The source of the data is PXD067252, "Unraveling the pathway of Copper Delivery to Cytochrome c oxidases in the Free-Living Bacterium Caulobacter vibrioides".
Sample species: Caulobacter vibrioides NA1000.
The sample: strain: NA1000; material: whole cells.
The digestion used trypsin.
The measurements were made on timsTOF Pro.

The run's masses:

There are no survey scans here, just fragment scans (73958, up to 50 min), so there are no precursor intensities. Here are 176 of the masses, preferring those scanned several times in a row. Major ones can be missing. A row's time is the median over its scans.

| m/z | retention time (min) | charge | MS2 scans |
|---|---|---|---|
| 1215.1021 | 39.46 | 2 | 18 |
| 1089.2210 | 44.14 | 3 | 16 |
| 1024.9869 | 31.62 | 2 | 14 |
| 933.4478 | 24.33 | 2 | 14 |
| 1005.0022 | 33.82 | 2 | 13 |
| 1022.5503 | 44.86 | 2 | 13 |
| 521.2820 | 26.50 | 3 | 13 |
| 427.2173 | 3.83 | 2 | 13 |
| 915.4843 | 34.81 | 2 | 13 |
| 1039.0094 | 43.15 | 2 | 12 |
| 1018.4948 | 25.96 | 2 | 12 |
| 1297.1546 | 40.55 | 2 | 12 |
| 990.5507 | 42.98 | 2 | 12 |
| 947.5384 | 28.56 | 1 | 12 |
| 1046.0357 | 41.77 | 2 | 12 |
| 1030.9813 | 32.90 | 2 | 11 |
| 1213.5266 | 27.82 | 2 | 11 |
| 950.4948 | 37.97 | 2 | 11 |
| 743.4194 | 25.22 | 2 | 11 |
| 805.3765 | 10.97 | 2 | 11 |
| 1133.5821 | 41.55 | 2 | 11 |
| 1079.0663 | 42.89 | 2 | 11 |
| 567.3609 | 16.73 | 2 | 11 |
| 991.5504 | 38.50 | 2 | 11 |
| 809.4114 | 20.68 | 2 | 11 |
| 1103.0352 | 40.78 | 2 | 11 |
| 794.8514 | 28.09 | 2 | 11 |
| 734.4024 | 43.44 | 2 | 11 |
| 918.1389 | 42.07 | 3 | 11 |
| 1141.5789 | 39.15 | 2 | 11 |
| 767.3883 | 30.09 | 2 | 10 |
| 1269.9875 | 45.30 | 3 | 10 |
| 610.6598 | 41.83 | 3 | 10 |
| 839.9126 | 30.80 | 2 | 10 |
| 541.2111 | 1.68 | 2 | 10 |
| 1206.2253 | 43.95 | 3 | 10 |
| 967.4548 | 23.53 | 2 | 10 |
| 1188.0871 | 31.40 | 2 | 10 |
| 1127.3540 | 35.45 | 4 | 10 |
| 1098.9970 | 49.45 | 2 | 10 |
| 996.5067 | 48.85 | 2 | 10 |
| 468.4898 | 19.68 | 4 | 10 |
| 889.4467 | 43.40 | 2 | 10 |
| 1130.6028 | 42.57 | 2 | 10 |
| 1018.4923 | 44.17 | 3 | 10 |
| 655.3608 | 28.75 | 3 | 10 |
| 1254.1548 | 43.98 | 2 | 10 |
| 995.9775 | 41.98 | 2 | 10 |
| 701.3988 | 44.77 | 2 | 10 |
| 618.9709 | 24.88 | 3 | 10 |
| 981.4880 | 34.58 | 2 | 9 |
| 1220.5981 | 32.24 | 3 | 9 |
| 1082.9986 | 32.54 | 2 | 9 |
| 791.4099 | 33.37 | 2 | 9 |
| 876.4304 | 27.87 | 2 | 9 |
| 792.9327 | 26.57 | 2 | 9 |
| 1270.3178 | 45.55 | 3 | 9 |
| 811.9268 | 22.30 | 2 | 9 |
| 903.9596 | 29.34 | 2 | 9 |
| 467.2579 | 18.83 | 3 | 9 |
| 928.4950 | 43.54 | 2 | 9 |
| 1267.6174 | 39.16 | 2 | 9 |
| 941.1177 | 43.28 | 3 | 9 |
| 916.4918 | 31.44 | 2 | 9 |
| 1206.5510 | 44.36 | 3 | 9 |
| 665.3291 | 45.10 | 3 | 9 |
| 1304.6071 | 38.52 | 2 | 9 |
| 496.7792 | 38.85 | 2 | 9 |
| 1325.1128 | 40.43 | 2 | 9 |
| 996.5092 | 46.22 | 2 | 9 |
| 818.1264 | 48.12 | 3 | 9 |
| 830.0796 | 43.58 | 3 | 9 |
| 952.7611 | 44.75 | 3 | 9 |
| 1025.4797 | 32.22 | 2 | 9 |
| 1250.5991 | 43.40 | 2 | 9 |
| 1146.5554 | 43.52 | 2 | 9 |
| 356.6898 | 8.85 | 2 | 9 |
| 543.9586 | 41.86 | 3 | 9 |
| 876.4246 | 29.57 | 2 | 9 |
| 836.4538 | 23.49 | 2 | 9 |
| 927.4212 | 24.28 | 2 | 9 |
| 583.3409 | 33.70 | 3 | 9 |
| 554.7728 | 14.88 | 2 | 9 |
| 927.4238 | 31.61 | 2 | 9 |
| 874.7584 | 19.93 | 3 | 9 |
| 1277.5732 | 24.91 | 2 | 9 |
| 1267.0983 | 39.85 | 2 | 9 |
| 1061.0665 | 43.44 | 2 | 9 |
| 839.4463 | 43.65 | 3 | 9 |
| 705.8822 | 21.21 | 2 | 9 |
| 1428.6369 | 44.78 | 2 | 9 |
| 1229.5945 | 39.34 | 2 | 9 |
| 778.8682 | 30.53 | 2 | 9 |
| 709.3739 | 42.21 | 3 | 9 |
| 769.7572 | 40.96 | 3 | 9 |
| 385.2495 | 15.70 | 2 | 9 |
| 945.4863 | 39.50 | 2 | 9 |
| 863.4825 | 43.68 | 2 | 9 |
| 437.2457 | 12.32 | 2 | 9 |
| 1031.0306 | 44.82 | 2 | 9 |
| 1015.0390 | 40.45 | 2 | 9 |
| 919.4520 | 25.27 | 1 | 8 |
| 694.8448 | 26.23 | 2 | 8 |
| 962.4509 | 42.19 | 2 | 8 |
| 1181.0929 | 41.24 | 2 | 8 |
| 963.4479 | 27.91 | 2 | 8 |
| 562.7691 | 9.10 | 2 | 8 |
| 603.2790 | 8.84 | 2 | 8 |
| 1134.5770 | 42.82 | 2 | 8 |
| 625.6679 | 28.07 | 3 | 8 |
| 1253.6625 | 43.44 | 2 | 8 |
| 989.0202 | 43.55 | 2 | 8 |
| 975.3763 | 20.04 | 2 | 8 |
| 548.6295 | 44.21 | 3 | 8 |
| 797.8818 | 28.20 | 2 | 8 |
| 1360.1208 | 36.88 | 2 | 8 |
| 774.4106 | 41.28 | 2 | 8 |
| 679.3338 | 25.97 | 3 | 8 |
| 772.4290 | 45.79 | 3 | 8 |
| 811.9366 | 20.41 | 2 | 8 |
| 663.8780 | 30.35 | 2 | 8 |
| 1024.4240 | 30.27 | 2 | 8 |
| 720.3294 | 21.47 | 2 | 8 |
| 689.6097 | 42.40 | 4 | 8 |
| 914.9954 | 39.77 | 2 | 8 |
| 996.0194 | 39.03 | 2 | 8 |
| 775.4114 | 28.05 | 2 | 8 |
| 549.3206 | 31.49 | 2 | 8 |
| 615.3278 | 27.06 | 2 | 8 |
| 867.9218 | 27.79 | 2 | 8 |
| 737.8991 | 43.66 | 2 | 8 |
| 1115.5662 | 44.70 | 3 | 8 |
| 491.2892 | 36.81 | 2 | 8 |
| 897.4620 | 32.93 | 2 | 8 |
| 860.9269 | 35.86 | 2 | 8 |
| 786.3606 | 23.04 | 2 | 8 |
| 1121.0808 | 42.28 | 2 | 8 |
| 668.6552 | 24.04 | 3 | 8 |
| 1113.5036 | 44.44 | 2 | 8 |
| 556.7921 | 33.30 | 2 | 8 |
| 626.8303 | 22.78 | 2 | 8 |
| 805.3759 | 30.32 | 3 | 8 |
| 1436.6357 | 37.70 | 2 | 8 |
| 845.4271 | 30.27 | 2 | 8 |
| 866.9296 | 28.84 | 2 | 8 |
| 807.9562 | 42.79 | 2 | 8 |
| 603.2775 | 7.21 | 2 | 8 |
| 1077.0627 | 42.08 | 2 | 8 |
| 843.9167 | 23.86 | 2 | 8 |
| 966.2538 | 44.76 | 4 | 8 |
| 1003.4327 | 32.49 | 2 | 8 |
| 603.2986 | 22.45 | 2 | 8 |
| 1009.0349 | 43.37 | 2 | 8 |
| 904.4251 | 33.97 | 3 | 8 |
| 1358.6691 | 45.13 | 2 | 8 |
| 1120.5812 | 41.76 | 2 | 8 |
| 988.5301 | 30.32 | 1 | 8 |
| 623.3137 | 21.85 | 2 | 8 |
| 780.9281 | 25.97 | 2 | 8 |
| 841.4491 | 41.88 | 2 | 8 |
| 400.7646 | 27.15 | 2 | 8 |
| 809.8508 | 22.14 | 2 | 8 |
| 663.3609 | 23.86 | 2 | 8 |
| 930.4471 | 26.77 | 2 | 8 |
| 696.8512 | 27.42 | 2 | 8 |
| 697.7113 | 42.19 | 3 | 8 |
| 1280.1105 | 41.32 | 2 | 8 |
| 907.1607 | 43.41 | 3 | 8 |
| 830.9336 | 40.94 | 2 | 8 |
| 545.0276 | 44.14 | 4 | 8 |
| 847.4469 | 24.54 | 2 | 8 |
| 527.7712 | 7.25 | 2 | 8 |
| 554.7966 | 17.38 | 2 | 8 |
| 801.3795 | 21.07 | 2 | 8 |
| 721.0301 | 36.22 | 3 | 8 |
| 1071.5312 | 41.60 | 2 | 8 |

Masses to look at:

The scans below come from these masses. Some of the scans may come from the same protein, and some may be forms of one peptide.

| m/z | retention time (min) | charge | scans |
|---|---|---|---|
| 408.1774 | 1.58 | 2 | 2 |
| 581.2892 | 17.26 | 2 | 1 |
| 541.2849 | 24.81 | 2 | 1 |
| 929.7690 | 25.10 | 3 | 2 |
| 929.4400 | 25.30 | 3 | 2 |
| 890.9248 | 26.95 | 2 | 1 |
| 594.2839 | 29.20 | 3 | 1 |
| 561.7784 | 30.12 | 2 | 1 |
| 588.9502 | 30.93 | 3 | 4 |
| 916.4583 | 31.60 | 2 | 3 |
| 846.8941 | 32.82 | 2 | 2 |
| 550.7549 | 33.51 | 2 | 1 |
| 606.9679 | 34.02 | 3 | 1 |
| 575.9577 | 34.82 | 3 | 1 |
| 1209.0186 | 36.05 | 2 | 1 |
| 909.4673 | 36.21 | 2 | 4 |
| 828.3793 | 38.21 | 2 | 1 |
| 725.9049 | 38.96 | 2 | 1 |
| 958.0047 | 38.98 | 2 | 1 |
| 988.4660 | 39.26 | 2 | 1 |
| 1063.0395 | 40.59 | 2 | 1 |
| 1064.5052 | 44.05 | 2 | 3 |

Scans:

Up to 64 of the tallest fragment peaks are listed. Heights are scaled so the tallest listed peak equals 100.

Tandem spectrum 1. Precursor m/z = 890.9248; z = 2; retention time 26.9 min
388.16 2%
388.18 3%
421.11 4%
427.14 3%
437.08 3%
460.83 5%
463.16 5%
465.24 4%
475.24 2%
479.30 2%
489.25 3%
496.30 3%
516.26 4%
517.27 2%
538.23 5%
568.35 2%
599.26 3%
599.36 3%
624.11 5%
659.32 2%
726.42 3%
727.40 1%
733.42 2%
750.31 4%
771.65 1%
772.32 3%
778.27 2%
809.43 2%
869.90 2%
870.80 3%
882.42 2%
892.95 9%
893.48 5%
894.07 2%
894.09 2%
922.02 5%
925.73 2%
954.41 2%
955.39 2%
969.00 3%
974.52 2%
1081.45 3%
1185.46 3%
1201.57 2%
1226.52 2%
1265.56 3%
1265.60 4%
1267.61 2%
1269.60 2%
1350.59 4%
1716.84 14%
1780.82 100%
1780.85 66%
Suggested sequence: MGAQKPLTFGPDEM(ox)SR
P(correct): 90%
Close rivals: none close
Peak assignments: y4 538.23; y6 750.31; y8 954.41; y11 1265.56; b4 388.16; b5 516.26; b9 974.52; b8-H2O 809.43; prec-NH3(2+) 882.42

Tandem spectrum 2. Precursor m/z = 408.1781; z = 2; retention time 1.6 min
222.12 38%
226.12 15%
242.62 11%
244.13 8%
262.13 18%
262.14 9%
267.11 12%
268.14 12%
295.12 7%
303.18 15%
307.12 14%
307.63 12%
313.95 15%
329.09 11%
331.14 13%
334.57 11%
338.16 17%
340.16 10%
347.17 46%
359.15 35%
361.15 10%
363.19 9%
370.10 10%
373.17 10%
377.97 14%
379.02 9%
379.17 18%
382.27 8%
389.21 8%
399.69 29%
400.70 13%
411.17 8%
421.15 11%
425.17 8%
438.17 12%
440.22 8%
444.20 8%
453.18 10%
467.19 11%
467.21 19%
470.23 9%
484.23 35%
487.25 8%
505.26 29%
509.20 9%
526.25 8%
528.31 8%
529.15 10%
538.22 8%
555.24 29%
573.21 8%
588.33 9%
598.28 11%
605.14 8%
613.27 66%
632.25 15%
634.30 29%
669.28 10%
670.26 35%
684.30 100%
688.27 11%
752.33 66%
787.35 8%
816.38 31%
Suggested sequence: MAEHGDR
P(correct): 98%
Close rivals: none close
Peak assignments: y3 347.17; y4 484.23; y4(2+) 242.62; y5 613.27; y6 684.30

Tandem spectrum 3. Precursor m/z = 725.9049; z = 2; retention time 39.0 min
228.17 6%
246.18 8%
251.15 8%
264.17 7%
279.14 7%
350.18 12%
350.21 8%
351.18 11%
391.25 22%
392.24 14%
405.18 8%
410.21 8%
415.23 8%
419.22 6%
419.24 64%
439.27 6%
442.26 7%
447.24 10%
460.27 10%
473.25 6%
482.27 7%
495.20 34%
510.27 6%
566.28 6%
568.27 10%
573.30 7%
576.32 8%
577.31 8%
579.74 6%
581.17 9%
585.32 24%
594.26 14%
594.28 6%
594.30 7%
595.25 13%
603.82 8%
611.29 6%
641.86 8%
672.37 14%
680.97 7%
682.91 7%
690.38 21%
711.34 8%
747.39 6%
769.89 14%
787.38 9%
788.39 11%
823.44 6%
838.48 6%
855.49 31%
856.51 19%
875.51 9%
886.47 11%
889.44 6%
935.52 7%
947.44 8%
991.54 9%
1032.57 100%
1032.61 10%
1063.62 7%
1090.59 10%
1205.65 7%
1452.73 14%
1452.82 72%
Suggested sequence: APLHPGATFVVDVK
P(correct): 99%
Close rivals: none close
Peak assignments: y2 246.18; y4 460.27; y9 935.52; y10 1032.57; y11(2+) 585.32; y12(2+) 641.86; y13(2+) 690.38; b4 419.24; b6 573.30; b10 991.54; b11 1090.59; b12 1205.65; y2-H2O 228.17; y4-H2O 442.26; y11-H2O(2+) 576.32; b3-H2O 264.17; b12-H2O(2+) 594.30; a4 391.25

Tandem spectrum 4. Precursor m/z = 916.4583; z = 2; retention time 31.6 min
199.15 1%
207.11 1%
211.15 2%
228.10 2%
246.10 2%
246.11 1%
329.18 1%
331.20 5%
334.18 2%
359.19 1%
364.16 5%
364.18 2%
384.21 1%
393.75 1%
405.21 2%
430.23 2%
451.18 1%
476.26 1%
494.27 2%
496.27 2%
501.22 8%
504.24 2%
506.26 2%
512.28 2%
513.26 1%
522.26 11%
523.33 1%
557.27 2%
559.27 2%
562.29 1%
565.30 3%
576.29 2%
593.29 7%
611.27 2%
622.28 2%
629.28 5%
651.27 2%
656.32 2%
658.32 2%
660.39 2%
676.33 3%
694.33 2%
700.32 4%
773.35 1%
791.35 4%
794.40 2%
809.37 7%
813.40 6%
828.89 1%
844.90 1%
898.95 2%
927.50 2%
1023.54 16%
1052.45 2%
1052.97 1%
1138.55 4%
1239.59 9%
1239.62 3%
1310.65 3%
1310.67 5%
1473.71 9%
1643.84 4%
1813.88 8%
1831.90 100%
Suggested sequence: STGLYATDPILAQHGC(cam)K
P(correct): 99%
Close rivals: none close
Peak assignments: y3 364.16; y4 501.22; y5 629.28; y6 700.32; y7 813.40; y9 1023.54; y9(2+) 512.28; y10 1138.55; y11 1239.62; y12 1310.65; y13 1473.71; y15 1643.84; b3 246.11; b4 359.19; b5 522.26; b6 593.29; b7 694.33; b8 809.37; b3-H2O 228.10; b5-H2O 504.24; b7-H2O 676.33; b8-H2O 791.35; a4 331.20; a6 565.30; prec 1831.90; internal-GLY 334.18; internal-GLYA 405.21; internal-PILAQ 523.33; internal-PILAQH 660.39

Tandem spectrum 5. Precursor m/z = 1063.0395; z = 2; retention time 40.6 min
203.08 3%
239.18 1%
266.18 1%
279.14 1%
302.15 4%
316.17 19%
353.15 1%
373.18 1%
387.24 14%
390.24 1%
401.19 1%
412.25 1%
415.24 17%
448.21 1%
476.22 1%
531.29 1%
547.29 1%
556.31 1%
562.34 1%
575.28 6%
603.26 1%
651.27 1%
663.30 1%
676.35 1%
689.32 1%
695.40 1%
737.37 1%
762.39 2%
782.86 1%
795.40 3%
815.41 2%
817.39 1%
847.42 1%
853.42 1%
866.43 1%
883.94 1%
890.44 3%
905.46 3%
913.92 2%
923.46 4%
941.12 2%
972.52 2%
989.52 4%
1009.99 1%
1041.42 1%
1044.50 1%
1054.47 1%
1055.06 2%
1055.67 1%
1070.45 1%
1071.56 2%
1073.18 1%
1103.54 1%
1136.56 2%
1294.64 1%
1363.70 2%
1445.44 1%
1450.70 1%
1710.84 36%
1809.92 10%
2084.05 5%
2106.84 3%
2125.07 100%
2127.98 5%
Suggested sequence: MALVPYSAGVNVGATYADAVR
P(correct): 99%
Close rivals: none close
Peak assignments: y5 531.29; y7 795.40; y8 866.43; y9 923.46; y11 1136.56; y14 1363.70; y17 1710.84; y18 1809.92; y18(2+) 905.46; b2 203.08; b3 316.17; b4 415.24; b7 762.39; b9 890.44; b10 989.52; b11 1103.54; y6-H2O 676.35; y17-NH3(2+) 847.42; b8-H2O 815.41; a4 387.24; prec 2125.07; internal-PYSAG 476.22; internal-PYSAGV 575.28

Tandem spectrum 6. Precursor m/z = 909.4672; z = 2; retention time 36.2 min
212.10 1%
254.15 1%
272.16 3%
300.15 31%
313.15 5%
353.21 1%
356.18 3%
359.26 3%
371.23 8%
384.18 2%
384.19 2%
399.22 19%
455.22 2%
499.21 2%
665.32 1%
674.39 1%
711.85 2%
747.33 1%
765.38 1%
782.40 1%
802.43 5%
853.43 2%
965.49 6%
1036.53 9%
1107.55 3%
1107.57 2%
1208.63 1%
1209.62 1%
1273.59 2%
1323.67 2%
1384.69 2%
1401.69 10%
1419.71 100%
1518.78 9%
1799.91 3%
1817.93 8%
Suggested sequence: ADLVPNTAAYENEALVK
P(correct): 99%
Close rivals: none close
Peak assignments: y3 359.26; y7 802.43; y8 965.49; y9 1036.53; y10 1107.57; y11 1208.63; y13 1419.71; y14 1518.78; b3 300.15; b4 399.22; b8 782.40; b9 853.43; y13-H2O 1401.69; b8-NH3 765.38; a3 272.16; a4 371.23; prec 1817.93; internal-PN 212.10; internal-PNT 313.15; internal-PNTAA 455.22; y11 isotope 1209.62

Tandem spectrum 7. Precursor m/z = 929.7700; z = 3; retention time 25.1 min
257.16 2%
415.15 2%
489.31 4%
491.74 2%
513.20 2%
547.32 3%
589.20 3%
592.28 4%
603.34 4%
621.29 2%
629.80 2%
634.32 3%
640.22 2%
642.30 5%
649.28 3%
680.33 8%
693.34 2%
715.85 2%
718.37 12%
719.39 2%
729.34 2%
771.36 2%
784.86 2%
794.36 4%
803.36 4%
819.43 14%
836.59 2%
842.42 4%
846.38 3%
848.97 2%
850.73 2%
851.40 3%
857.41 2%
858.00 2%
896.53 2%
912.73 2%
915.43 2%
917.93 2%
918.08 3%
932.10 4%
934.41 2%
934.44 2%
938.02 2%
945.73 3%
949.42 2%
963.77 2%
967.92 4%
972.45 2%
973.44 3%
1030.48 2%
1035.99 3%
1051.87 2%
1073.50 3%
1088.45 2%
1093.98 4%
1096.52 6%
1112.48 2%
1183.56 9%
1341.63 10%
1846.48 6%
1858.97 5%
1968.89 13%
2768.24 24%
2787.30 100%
Suggested sequence: SDPDKVSLNSTNTSSASNYTN(deam)GGTIQK
P(correct): 98%
Close rivals: none close
Peak assignments: y4 489.31; y6 603.34; y7 718.37; y8 819.43; y9(2+) 491.74; y10 1096.52; y11 1183.56; y11(2+) 592.28; y13 1341.63; y19(2+) 973.44; y21(2+) 1073.50; b4 415.15; b6 642.30; b7 729.34; b8 842.42; b12(2+) 629.80; b13(2+) 680.33; b17(2+) 846.38; b19 1968.89; b12-NH3(2+) 621.29; b16-NH3(2+) 794.36; b22-H2O(2+) 1112.48; prec 2787.30

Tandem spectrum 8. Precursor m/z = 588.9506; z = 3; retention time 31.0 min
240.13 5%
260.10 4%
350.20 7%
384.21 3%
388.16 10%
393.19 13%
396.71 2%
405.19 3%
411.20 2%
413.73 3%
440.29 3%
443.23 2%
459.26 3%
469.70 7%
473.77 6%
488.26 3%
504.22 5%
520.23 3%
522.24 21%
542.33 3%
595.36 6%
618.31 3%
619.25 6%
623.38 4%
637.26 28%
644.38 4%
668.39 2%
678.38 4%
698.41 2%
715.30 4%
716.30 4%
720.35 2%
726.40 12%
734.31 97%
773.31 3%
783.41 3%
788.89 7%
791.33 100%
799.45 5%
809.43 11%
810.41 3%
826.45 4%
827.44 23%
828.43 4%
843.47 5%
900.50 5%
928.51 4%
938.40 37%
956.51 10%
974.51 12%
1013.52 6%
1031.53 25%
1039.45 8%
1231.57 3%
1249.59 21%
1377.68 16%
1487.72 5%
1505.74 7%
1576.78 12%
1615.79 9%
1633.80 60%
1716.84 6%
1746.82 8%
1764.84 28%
Relative to scan 1, the neutral mass is about 16.01 Da lighter. Recurring here: that scan's b4 and b9. Moved by the same mass: scan 1's y4 to 522.24, y6 to 734.31, y8 to 938.40.
Suggested sequence: MGAQKPLTFGPDEMSR
P(correct): 99%
Close rivals: none close
Peak assignments: y3 393.19; y4 522.24; y5 637.26; y6 734.31; y7 791.33; y8 938.40; y8(2+) 469.70; y9 1039.45; y9(2+) 520.23; y11 1249.59; y12 1377.68; y13 1505.74; y14 1576.78; y14(2+) 788.89; y15 1633.80; b3 260.10; b4 388.16; b7 726.40; b8 827.44; b9 974.51; b10 1031.53; y4-H2O 504.22; y5-H2O 619.25; y6-H2O 716.30; y11-H2O 1231.57; y13-H2O 1487.72; y15-H2O 1615.79; b8-H2O 809.43; b8-NH3 810.41; b10-H2O 1013.52; a7 698.41; a8 799.45; prec 1764.84; internal-KPLT 440.29; internal-PLTF 459.26

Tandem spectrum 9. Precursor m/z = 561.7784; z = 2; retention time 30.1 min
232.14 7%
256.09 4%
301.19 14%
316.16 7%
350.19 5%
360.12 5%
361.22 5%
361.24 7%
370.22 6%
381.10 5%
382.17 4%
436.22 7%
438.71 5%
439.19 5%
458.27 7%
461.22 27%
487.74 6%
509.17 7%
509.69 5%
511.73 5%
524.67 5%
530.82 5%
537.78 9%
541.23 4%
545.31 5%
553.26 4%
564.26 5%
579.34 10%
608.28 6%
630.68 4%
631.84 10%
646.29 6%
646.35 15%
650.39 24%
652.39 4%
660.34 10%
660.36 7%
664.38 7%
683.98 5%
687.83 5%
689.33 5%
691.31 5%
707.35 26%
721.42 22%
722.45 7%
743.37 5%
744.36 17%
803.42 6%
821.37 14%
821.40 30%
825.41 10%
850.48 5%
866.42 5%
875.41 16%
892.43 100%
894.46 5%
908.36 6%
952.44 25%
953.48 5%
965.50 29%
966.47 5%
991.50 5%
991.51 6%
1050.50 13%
Suggested sequence: MVANFVC(cam)GPK
P(correct): 90%
Close rivals: none close
Peak assignments: y3 301.19; y4 461.22; y6 707.35; y7 821.40; y8 892.43; y9 991.50; y8-NH3 875.41; y9-NH3(2+) 487.74; prec-NH3(2+) 553.26
Further peaks fit a co-eluting peptide: SADEAAFATLK, charge 2, m/z 562.28; its peaks: y3 361.24; y5 579.34; y6 650.39; y7 721.42

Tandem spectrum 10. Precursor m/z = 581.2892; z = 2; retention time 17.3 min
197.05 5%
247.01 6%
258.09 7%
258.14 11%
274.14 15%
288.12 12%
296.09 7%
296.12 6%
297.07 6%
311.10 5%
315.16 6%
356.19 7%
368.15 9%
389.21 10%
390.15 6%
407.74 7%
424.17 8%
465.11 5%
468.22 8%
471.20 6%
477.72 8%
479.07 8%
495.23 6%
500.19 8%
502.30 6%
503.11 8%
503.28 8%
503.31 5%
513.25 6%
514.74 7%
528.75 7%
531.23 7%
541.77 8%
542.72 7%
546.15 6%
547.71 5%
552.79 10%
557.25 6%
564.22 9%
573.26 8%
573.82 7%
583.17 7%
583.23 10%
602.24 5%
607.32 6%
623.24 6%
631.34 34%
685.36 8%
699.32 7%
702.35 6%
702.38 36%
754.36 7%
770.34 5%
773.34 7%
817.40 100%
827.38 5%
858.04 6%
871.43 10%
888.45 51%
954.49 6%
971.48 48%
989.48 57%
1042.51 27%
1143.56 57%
Suggested sequence: TATADAELGGQK
P(correct): 99%
Close rivals: none close
Peak assignments: y5 502.30; y6 631.34; y7 702.38; y8 817.40; y9 888.45; y10 989.48; b3 274.14; b6 531.23; y2-NH3 258.14; y3-NH3 315.16; y7-NH3 685.36; y9-NH3 871.43; y10-H2O 971.48; y11-H2O 1042.51; internal-TAD 288.12; internal-LGGQ 356.19

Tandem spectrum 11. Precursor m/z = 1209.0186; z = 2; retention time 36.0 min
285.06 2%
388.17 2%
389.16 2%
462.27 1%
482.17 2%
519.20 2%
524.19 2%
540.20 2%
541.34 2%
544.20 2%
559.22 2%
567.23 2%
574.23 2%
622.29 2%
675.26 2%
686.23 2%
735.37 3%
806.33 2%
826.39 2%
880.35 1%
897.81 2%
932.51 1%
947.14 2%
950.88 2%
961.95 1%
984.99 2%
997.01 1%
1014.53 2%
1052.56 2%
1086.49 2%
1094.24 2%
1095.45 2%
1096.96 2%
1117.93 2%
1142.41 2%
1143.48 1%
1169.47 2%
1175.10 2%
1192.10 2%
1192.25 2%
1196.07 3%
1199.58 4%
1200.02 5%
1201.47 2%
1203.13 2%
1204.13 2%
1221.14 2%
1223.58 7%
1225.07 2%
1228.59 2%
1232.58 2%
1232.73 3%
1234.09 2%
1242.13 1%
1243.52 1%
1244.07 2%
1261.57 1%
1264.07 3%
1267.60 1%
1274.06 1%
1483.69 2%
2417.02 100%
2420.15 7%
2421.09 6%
Suggested sequence: INC(cam)DATN(deam)GSSFDQAAELC(cam)DSIK
P(correct): 70%
Close rivals: something else 30%
Peak assignments: y5 622.29; y6 735.37; y13 1483.69; y20(2+) 1095.45; b5 574.23; b6 675.26; y21-H2O(2+) 1143.48; prec-H2O(2+) 1200.02; prec 2417.02

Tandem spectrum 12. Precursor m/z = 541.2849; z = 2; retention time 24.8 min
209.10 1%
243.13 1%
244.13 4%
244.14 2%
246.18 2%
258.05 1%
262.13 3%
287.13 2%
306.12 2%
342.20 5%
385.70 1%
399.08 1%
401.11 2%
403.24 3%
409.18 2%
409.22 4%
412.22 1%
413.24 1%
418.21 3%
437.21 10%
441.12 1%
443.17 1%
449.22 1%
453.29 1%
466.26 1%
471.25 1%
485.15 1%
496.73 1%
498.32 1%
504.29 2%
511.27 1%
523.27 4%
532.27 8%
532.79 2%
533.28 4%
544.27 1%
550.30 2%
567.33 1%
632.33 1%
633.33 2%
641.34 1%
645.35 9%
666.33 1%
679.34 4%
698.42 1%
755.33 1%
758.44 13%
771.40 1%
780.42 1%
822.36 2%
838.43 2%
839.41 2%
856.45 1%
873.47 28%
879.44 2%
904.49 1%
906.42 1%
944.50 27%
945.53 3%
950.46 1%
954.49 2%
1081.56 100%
Suggested sequence: HADILEVER
P(correct): 99%
Close rivals: none close
Peak assignments: y4 532.27; y5 645.35; y6 758.44; y7 873.47; y8 944.50; b2 209.10; b4 437.21; b5 550.30; b6 679.34; y2-NH3 287.13; y7-NH3 856.45; b3-H2O 306.12; a4 409.22; prec 1081.56; internal-DIL 342.20; internal-ADIL 413.24

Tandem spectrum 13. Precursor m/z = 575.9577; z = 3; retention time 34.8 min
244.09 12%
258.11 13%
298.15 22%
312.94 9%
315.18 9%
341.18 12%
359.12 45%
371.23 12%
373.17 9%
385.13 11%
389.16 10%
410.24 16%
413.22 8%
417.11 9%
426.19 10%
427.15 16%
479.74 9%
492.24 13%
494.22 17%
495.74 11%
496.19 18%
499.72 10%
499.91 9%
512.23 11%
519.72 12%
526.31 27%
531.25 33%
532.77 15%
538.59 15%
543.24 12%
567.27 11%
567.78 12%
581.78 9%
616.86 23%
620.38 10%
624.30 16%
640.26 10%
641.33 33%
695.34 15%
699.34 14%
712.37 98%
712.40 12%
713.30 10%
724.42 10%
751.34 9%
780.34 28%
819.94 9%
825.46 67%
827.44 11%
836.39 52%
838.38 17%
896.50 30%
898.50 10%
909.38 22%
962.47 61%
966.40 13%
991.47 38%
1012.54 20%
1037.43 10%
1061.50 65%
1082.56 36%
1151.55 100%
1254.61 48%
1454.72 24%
Suggested sequence: LGTSLGDADAIADLHTR
P(correct): 90%
Close rivals: none close
Peak assignments: y4 526.31; y5 641.33; y6 712.37; y7 825.46; y8 896.50; y10 1082.56; y12 1254.61; y14 1454.72; y6-NH3 695.34; y10-H2O(2+) 532.77; b4-H2O 341.18; internal-GDA 244.09; internal-ADA 258.11; internal-GDAD 359.12; internal-SLGD 373.17

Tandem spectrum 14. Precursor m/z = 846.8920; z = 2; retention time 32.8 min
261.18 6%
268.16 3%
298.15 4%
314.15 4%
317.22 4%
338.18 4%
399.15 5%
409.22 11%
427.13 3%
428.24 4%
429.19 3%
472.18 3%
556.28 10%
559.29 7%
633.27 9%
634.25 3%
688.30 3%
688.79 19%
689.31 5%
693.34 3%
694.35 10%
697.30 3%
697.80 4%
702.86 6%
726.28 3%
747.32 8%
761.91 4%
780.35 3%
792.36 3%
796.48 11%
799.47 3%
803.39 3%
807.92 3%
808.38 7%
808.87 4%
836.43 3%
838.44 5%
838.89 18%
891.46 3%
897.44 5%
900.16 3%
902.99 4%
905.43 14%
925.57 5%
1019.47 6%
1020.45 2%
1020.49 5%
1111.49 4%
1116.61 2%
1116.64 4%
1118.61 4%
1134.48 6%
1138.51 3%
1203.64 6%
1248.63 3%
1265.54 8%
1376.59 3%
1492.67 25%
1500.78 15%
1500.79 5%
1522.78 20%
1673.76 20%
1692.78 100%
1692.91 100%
Suggested sequence: SLVQMDNPDHFAYR
P(correct): 99%
Close rivals: none close
Peak assignments: y2 338.18; y3 409.22; y4 556.28; y5 693.34; y6 808.38; y7 905.43; y8 1019.47; y9 1134.48; y10 1265.54; y10(2+) 633.27; y11(2+) 697.30; y12 1492.67; y13(2+) 803.39; b4 428.24; b5 559.29; y11-NH3 1376.59; y11-H2O(2+) 688.30; y11-NH3(2+) 688.79; prec 1692.78; y11(2+) isotope 697.80

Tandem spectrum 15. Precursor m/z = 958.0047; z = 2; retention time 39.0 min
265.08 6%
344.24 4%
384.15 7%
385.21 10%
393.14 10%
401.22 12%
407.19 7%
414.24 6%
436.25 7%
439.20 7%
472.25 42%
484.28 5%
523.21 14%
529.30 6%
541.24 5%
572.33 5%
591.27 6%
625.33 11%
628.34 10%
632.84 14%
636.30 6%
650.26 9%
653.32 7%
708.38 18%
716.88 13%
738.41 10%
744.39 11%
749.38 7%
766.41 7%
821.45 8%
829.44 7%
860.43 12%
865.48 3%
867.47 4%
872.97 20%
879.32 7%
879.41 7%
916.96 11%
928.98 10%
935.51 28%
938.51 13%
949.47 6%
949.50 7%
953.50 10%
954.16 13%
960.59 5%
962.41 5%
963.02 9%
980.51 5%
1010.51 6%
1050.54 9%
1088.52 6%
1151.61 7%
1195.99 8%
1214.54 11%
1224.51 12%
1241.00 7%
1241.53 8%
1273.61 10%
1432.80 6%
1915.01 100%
Suggested sequence: GNPDVGLLVDNLHVAPER
P(correct): 99%
Close rivals: none close
Peak assignments: y4 472.25; y6 708.38; y7 821.45; y8 935.51; y9 1050.54; y13 1432.80; b4 384.15; b7 653.32; b8 766.41; b9 865.48; b10 980.51; b6-NH3 523.21; b7-NH3 636.30; b8-NH3 749.38; a7 625.33; a8 738.41; prec-NH3(2+) 949.50; prec 1915.01; internal-DVGL 385.21

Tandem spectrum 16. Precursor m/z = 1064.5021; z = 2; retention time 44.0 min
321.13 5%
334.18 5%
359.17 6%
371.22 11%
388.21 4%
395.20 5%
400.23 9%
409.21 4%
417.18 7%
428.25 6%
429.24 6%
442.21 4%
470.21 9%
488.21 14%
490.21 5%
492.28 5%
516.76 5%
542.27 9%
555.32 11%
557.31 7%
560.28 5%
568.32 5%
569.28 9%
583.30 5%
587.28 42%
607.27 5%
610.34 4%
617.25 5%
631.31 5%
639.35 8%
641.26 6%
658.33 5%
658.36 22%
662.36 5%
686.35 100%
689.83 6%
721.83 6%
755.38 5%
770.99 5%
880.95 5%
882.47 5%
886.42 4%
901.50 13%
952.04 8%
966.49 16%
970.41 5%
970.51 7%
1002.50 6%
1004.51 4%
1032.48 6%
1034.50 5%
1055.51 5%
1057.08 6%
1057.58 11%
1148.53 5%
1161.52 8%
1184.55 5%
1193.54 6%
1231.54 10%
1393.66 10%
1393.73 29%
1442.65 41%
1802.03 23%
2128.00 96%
Suggested sequence: MGVAEVVPM(ox)DTDLDFTFPK
P(correct): 90%
Close rivals: none close
Peak assignments: y4 492.28; y5 639.35; y9(2+) 542.27; y12 1442.65; y12(2+) 721.83; b4 359.17; b5 488.21; b6 587.28; b7 686.35; y12-CH4SO(2+) 689.83; b5-H2O 470.21; b6-H2O 569.28; a7 658.36; prec-H2O(2+) 1055.51; prec 2128.00

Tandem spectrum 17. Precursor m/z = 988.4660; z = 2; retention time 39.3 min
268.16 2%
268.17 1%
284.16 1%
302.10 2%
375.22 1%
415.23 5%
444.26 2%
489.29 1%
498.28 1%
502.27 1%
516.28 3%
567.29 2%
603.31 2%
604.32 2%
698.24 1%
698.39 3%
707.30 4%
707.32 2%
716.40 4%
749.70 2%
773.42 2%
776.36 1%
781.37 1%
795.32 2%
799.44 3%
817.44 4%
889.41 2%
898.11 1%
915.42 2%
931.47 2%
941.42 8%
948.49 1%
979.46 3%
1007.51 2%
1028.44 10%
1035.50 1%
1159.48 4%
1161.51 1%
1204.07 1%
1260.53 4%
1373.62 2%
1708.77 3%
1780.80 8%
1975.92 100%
Suggested sequence: PVAFTSLTMSPHC(cam)GDEVK
P(correct): 99%
Close rivals: none close
Peak assignments: y3 375.22; y6 707.30; y8 941.42; y9 1028.44; y10 1159.48; y11 1260.53; y12 1373.62; y14(2+) 781.37; y15 1708.77; b3 268.17; b4 415.23; b5 516.28; b6 603.31; b7 716.40; b8 817.44; b9 948.49; b10 1035.50; b17(2+) 915.42; b5-H2O 498.28; b7-H2O 698.39; b8-H2O 799.44; prec-H2O(2+) 979.46; prec 1975.92; internal-GDE 302.10

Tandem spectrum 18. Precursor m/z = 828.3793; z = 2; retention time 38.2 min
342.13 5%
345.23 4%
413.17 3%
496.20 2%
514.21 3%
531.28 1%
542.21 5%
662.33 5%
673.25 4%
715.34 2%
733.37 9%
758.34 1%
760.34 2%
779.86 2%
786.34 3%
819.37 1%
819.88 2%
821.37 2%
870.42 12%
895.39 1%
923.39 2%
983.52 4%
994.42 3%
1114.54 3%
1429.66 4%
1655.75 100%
Suggested sequence: PEDAEMLHAMADAVR
P(correct): 99%
Close rivals: none close
Peak assignments: y3 345.23; y5 531.28; y6 662.33; y7 733.37; y8 870.42; y9 983.52; y10 1114.54; y13 1429.66; y13(2+) 715.34; y14(2+) 779.86; b3 342.13; b4 413.17; b5 542.21; b6 673.25; b7 786.34; b8 923.39; b9 994.42; a5 514.21; a7 758.34; a8 895.39; prec-H2O(2+) 819.37; prec-NH3(2+) 819.88; prec 1655.75

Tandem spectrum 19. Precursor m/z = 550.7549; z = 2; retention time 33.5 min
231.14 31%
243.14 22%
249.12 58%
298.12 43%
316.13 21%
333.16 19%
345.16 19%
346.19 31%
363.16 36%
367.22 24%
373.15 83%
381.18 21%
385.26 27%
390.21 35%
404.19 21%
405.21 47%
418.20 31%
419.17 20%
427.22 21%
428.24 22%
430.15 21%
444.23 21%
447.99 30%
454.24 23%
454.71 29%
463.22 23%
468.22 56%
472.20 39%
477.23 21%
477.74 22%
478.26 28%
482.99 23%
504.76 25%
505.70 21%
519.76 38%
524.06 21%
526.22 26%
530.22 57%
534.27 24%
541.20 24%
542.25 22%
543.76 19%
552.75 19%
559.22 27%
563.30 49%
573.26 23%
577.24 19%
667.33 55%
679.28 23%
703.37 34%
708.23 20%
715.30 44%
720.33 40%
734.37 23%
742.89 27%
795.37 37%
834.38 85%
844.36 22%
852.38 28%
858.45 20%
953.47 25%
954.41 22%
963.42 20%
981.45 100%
Suggested sequence: no peptide assigned

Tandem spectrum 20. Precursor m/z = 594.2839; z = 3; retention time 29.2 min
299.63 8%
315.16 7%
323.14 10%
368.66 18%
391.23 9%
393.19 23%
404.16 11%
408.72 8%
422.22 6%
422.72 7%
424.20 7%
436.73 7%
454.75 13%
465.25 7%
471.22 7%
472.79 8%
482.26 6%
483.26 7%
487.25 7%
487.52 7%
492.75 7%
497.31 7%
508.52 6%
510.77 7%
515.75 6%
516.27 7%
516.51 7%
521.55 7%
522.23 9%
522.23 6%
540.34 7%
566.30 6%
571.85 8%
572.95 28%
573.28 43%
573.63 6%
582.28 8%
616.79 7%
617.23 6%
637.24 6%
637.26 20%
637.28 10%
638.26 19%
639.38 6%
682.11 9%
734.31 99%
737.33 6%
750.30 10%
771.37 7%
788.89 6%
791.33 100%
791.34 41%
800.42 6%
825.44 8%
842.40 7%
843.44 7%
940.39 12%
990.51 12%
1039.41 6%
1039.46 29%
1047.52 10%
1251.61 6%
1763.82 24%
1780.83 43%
Compared with scan 8, the neutral mass is about 16.00 Da heavier. The peaks in common include scan 8's y3, y4, y5, y6, y7, y9 and y14(2+). Shifted by that mass: that scan's b4 to 404.16, b8 to 843.44, b9 to 990.51, b10 to 1047.52.
Suggested sequence: M(ox)GAQKPLTFGPDEMSR
P(correct): 99%
Close rivals: none close
Peak assignments: y3 393.19; y4 522.23; y5 637.26; y6 734.31; y7 791.33; y9 1039.46; y14(2+) 788.89; b4 404.16; b6(2+) 315.16; b8 843.44; b8(2+) 422.22; b9 990.51; b10 1047.52; y11-NH3(2+) 616.79; b8-H2O 825.44; b9-NH3(2+) 487.25; b10-NH3(2+) 515.75; prec-CH4SO(3+) 572.95; prec 1780.83; prec-CH4SO(3+) isotope 573.28

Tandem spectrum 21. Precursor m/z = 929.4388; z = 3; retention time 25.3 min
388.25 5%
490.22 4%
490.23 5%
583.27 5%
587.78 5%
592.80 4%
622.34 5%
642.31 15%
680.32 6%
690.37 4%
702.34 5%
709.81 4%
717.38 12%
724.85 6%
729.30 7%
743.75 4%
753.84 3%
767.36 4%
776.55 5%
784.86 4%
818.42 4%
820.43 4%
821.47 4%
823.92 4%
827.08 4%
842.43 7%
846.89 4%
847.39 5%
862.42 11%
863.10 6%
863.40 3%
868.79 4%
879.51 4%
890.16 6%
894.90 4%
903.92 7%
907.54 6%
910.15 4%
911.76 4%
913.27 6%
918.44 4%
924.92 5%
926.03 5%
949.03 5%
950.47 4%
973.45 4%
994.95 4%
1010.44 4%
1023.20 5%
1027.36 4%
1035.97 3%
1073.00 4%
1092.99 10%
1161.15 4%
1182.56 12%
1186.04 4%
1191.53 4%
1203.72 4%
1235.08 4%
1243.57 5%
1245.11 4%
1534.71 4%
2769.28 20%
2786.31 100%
Relative to scan 7, this peptide measures about 0.99 Da lighter. Recurring here: scan 7's b6, b8 and b13(2+). Shifted by that mass, divided by the ion's charge: that scan's y7 to 717.38, y11 to 1182.56, y21(2+) to 1073.00.
Suggested sequence: SDPDKVSLNSTNTSSASNYTNGGTIQK
P(correct): 90%
Close rivals: none close
Peak assignments: y3 388.25; y7 717.38; y11 1182.56; y21(2+) 1073.00; b6 642.31; b8 842.43; b13(2+) 680.32; b15(2+) 767.36; y11-NH3(2+) 583.27; y17-H2O(2+) 863.40; y24-H2O(2+) 1235.08; b18-NH3(2+) 894.90; b24-NH3(2+) 1191.53; prec 2786.31

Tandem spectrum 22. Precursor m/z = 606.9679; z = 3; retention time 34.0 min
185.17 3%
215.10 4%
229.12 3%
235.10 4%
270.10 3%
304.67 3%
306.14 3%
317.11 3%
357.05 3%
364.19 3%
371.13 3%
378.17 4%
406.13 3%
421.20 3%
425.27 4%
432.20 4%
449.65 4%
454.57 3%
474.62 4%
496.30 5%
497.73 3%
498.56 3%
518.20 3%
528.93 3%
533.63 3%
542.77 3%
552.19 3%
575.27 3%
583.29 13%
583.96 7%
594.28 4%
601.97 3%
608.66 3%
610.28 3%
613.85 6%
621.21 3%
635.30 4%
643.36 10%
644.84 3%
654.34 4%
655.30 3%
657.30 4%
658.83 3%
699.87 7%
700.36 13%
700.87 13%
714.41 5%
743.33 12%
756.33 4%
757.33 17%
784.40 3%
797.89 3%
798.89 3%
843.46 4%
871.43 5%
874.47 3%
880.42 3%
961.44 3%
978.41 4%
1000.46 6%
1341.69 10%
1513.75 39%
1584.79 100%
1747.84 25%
Suggested sequence: AYADGDRIDQAFAHLR
P(correct): 99%
Close rivals: none close
Peak assignments: y3 425.27; y4 496.30; y5 643.36; y6 714.41; y10(2+) 613.85; y11 1341.69; y12(2+) 699.87; y13 1513.75; y14 1584.79; y15 1747.84; y15(3+) 583.29; b3 306.14; b14-H2O(2+) 757.33; internal-ID 229.12

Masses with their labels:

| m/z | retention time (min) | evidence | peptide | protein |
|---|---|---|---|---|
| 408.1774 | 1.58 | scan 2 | MAEHGDR | Cytochrome P450 (A0A0H3CA52) |
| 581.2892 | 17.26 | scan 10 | TATADAELGGQK | Cytochrome P450 (A0A0H3CA52) |
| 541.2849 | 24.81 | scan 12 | HADILEVER | Cytochrome P450 (A0A0H3CA52) |
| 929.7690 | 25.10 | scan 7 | SDPDKVSLNSTNTSSASNYTN(deam)GGTIQK | cpaL |
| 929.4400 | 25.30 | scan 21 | SDPDKVSLNSTNTSSASNYTNGGTIQK | cpaL |
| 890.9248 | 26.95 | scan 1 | MGAQKPLTFGPDEM(ox)SR | Phosphomannomutase/phosphoglucomutase (A0A0H3CAF5) |
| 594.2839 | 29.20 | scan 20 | M(ox)GAQKPLTFGPDEMSR | Phosphomannomutase/phosphoglucomutase (A0A0H3CAF5) |
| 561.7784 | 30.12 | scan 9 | MVANFVC(cam)GPK | Cytochrome P450 (A0A0H3CA52) |
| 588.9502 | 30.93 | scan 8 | MGAQKPLTFGPDEMSR | Phosphomannomutase/phosphoglucomutase (A0A0H3CAF5) |
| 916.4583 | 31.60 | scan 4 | STGLYATDPILAQHGC(cam)K | Phosphomannomutase/phosphoglucomutase (A0A0H3CAF5) |
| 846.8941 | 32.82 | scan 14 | SLVQMDNPDHFAYR | Cytochrome P450 (A0A0H3CA52) |
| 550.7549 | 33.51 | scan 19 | unlabelled | - |
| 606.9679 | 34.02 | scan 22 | AYADGDRIDQAFAHLR | Cytochrome P450 (A0A0H3CA52) |
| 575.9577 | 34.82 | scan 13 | LGTSLGDADAIADLHTR | Acetyltransferase (A0A0H3C6U6) |
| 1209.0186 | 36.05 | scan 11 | INC(cam)DATN(deam)GSSFDQAAELC(cam)DSIK (uncertain) | cpaL, if the peptide is right |
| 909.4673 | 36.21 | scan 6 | ADLVPNTAAYENEALVK | Phosphomannomutase/phosphoglucomutase (A0A0H3CAF5) |
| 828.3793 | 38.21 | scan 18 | PEDAEMLHAMADAVR | Phosphomannomutase/phosphoglucomutase (A0A0H3CAF5) |
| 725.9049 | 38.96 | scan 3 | APLHPGATFVVDVK | Phosphomannomutase/phosphoglucomutase (A0A0H3CAF5) |
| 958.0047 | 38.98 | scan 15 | GNPDVGLLVDNLHVAPER | Acetyltransferase (A0A0H3C6U6) |
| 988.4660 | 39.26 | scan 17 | PVAFTSLTMSPHC(cam)GDEVK | Phosphomannomutase/phosphoglucomutase (A0A0H3CAF5) |
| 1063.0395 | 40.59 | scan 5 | MALVPYSAGVNVGATYADAVR | cpaL |
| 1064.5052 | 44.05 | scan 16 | MGVAEVVPM(ox)DTDLDFTFPK | Phosphomannomutase/phosphoglucomutase (A0A0H3CAF5) |

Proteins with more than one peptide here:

- Scans 1, 3, 4, 6, 8, 16, 17, 18 and 20: 7 peptides of Phosphomannomutase/phosphoglucomutase (CCNA_02347, A0A0H3CAF5). These scans cover residues 7-23, 132-147, 211-229, 234-248, 289-319 and 389-406 of its 498 residues.
- Scans 2, 9, 10, 12, 14 and 22: 6 peptides of Cytochrome P450 (CCNA_02579, A0A0H3CA52). These scans cover residues 16-31, 53-61, 97-110, 140-146, 316-327 and 406-415 of its 424 residues.
- Scans 5, 7 and 21: 2 peptides of TadG/vWA-family protein CpaL (cpaL, A0A0H3C404). These scans cover residues 197-217 and 283-309 of its 626 residues. Scan 11 may belong here too.
- Scans 13 and 15: 2 peptides of Acetyltransferase (CCNA_01537, A0A0H3C6U6). These scans cover residues 8-24 and 84-101 of its 178 residues.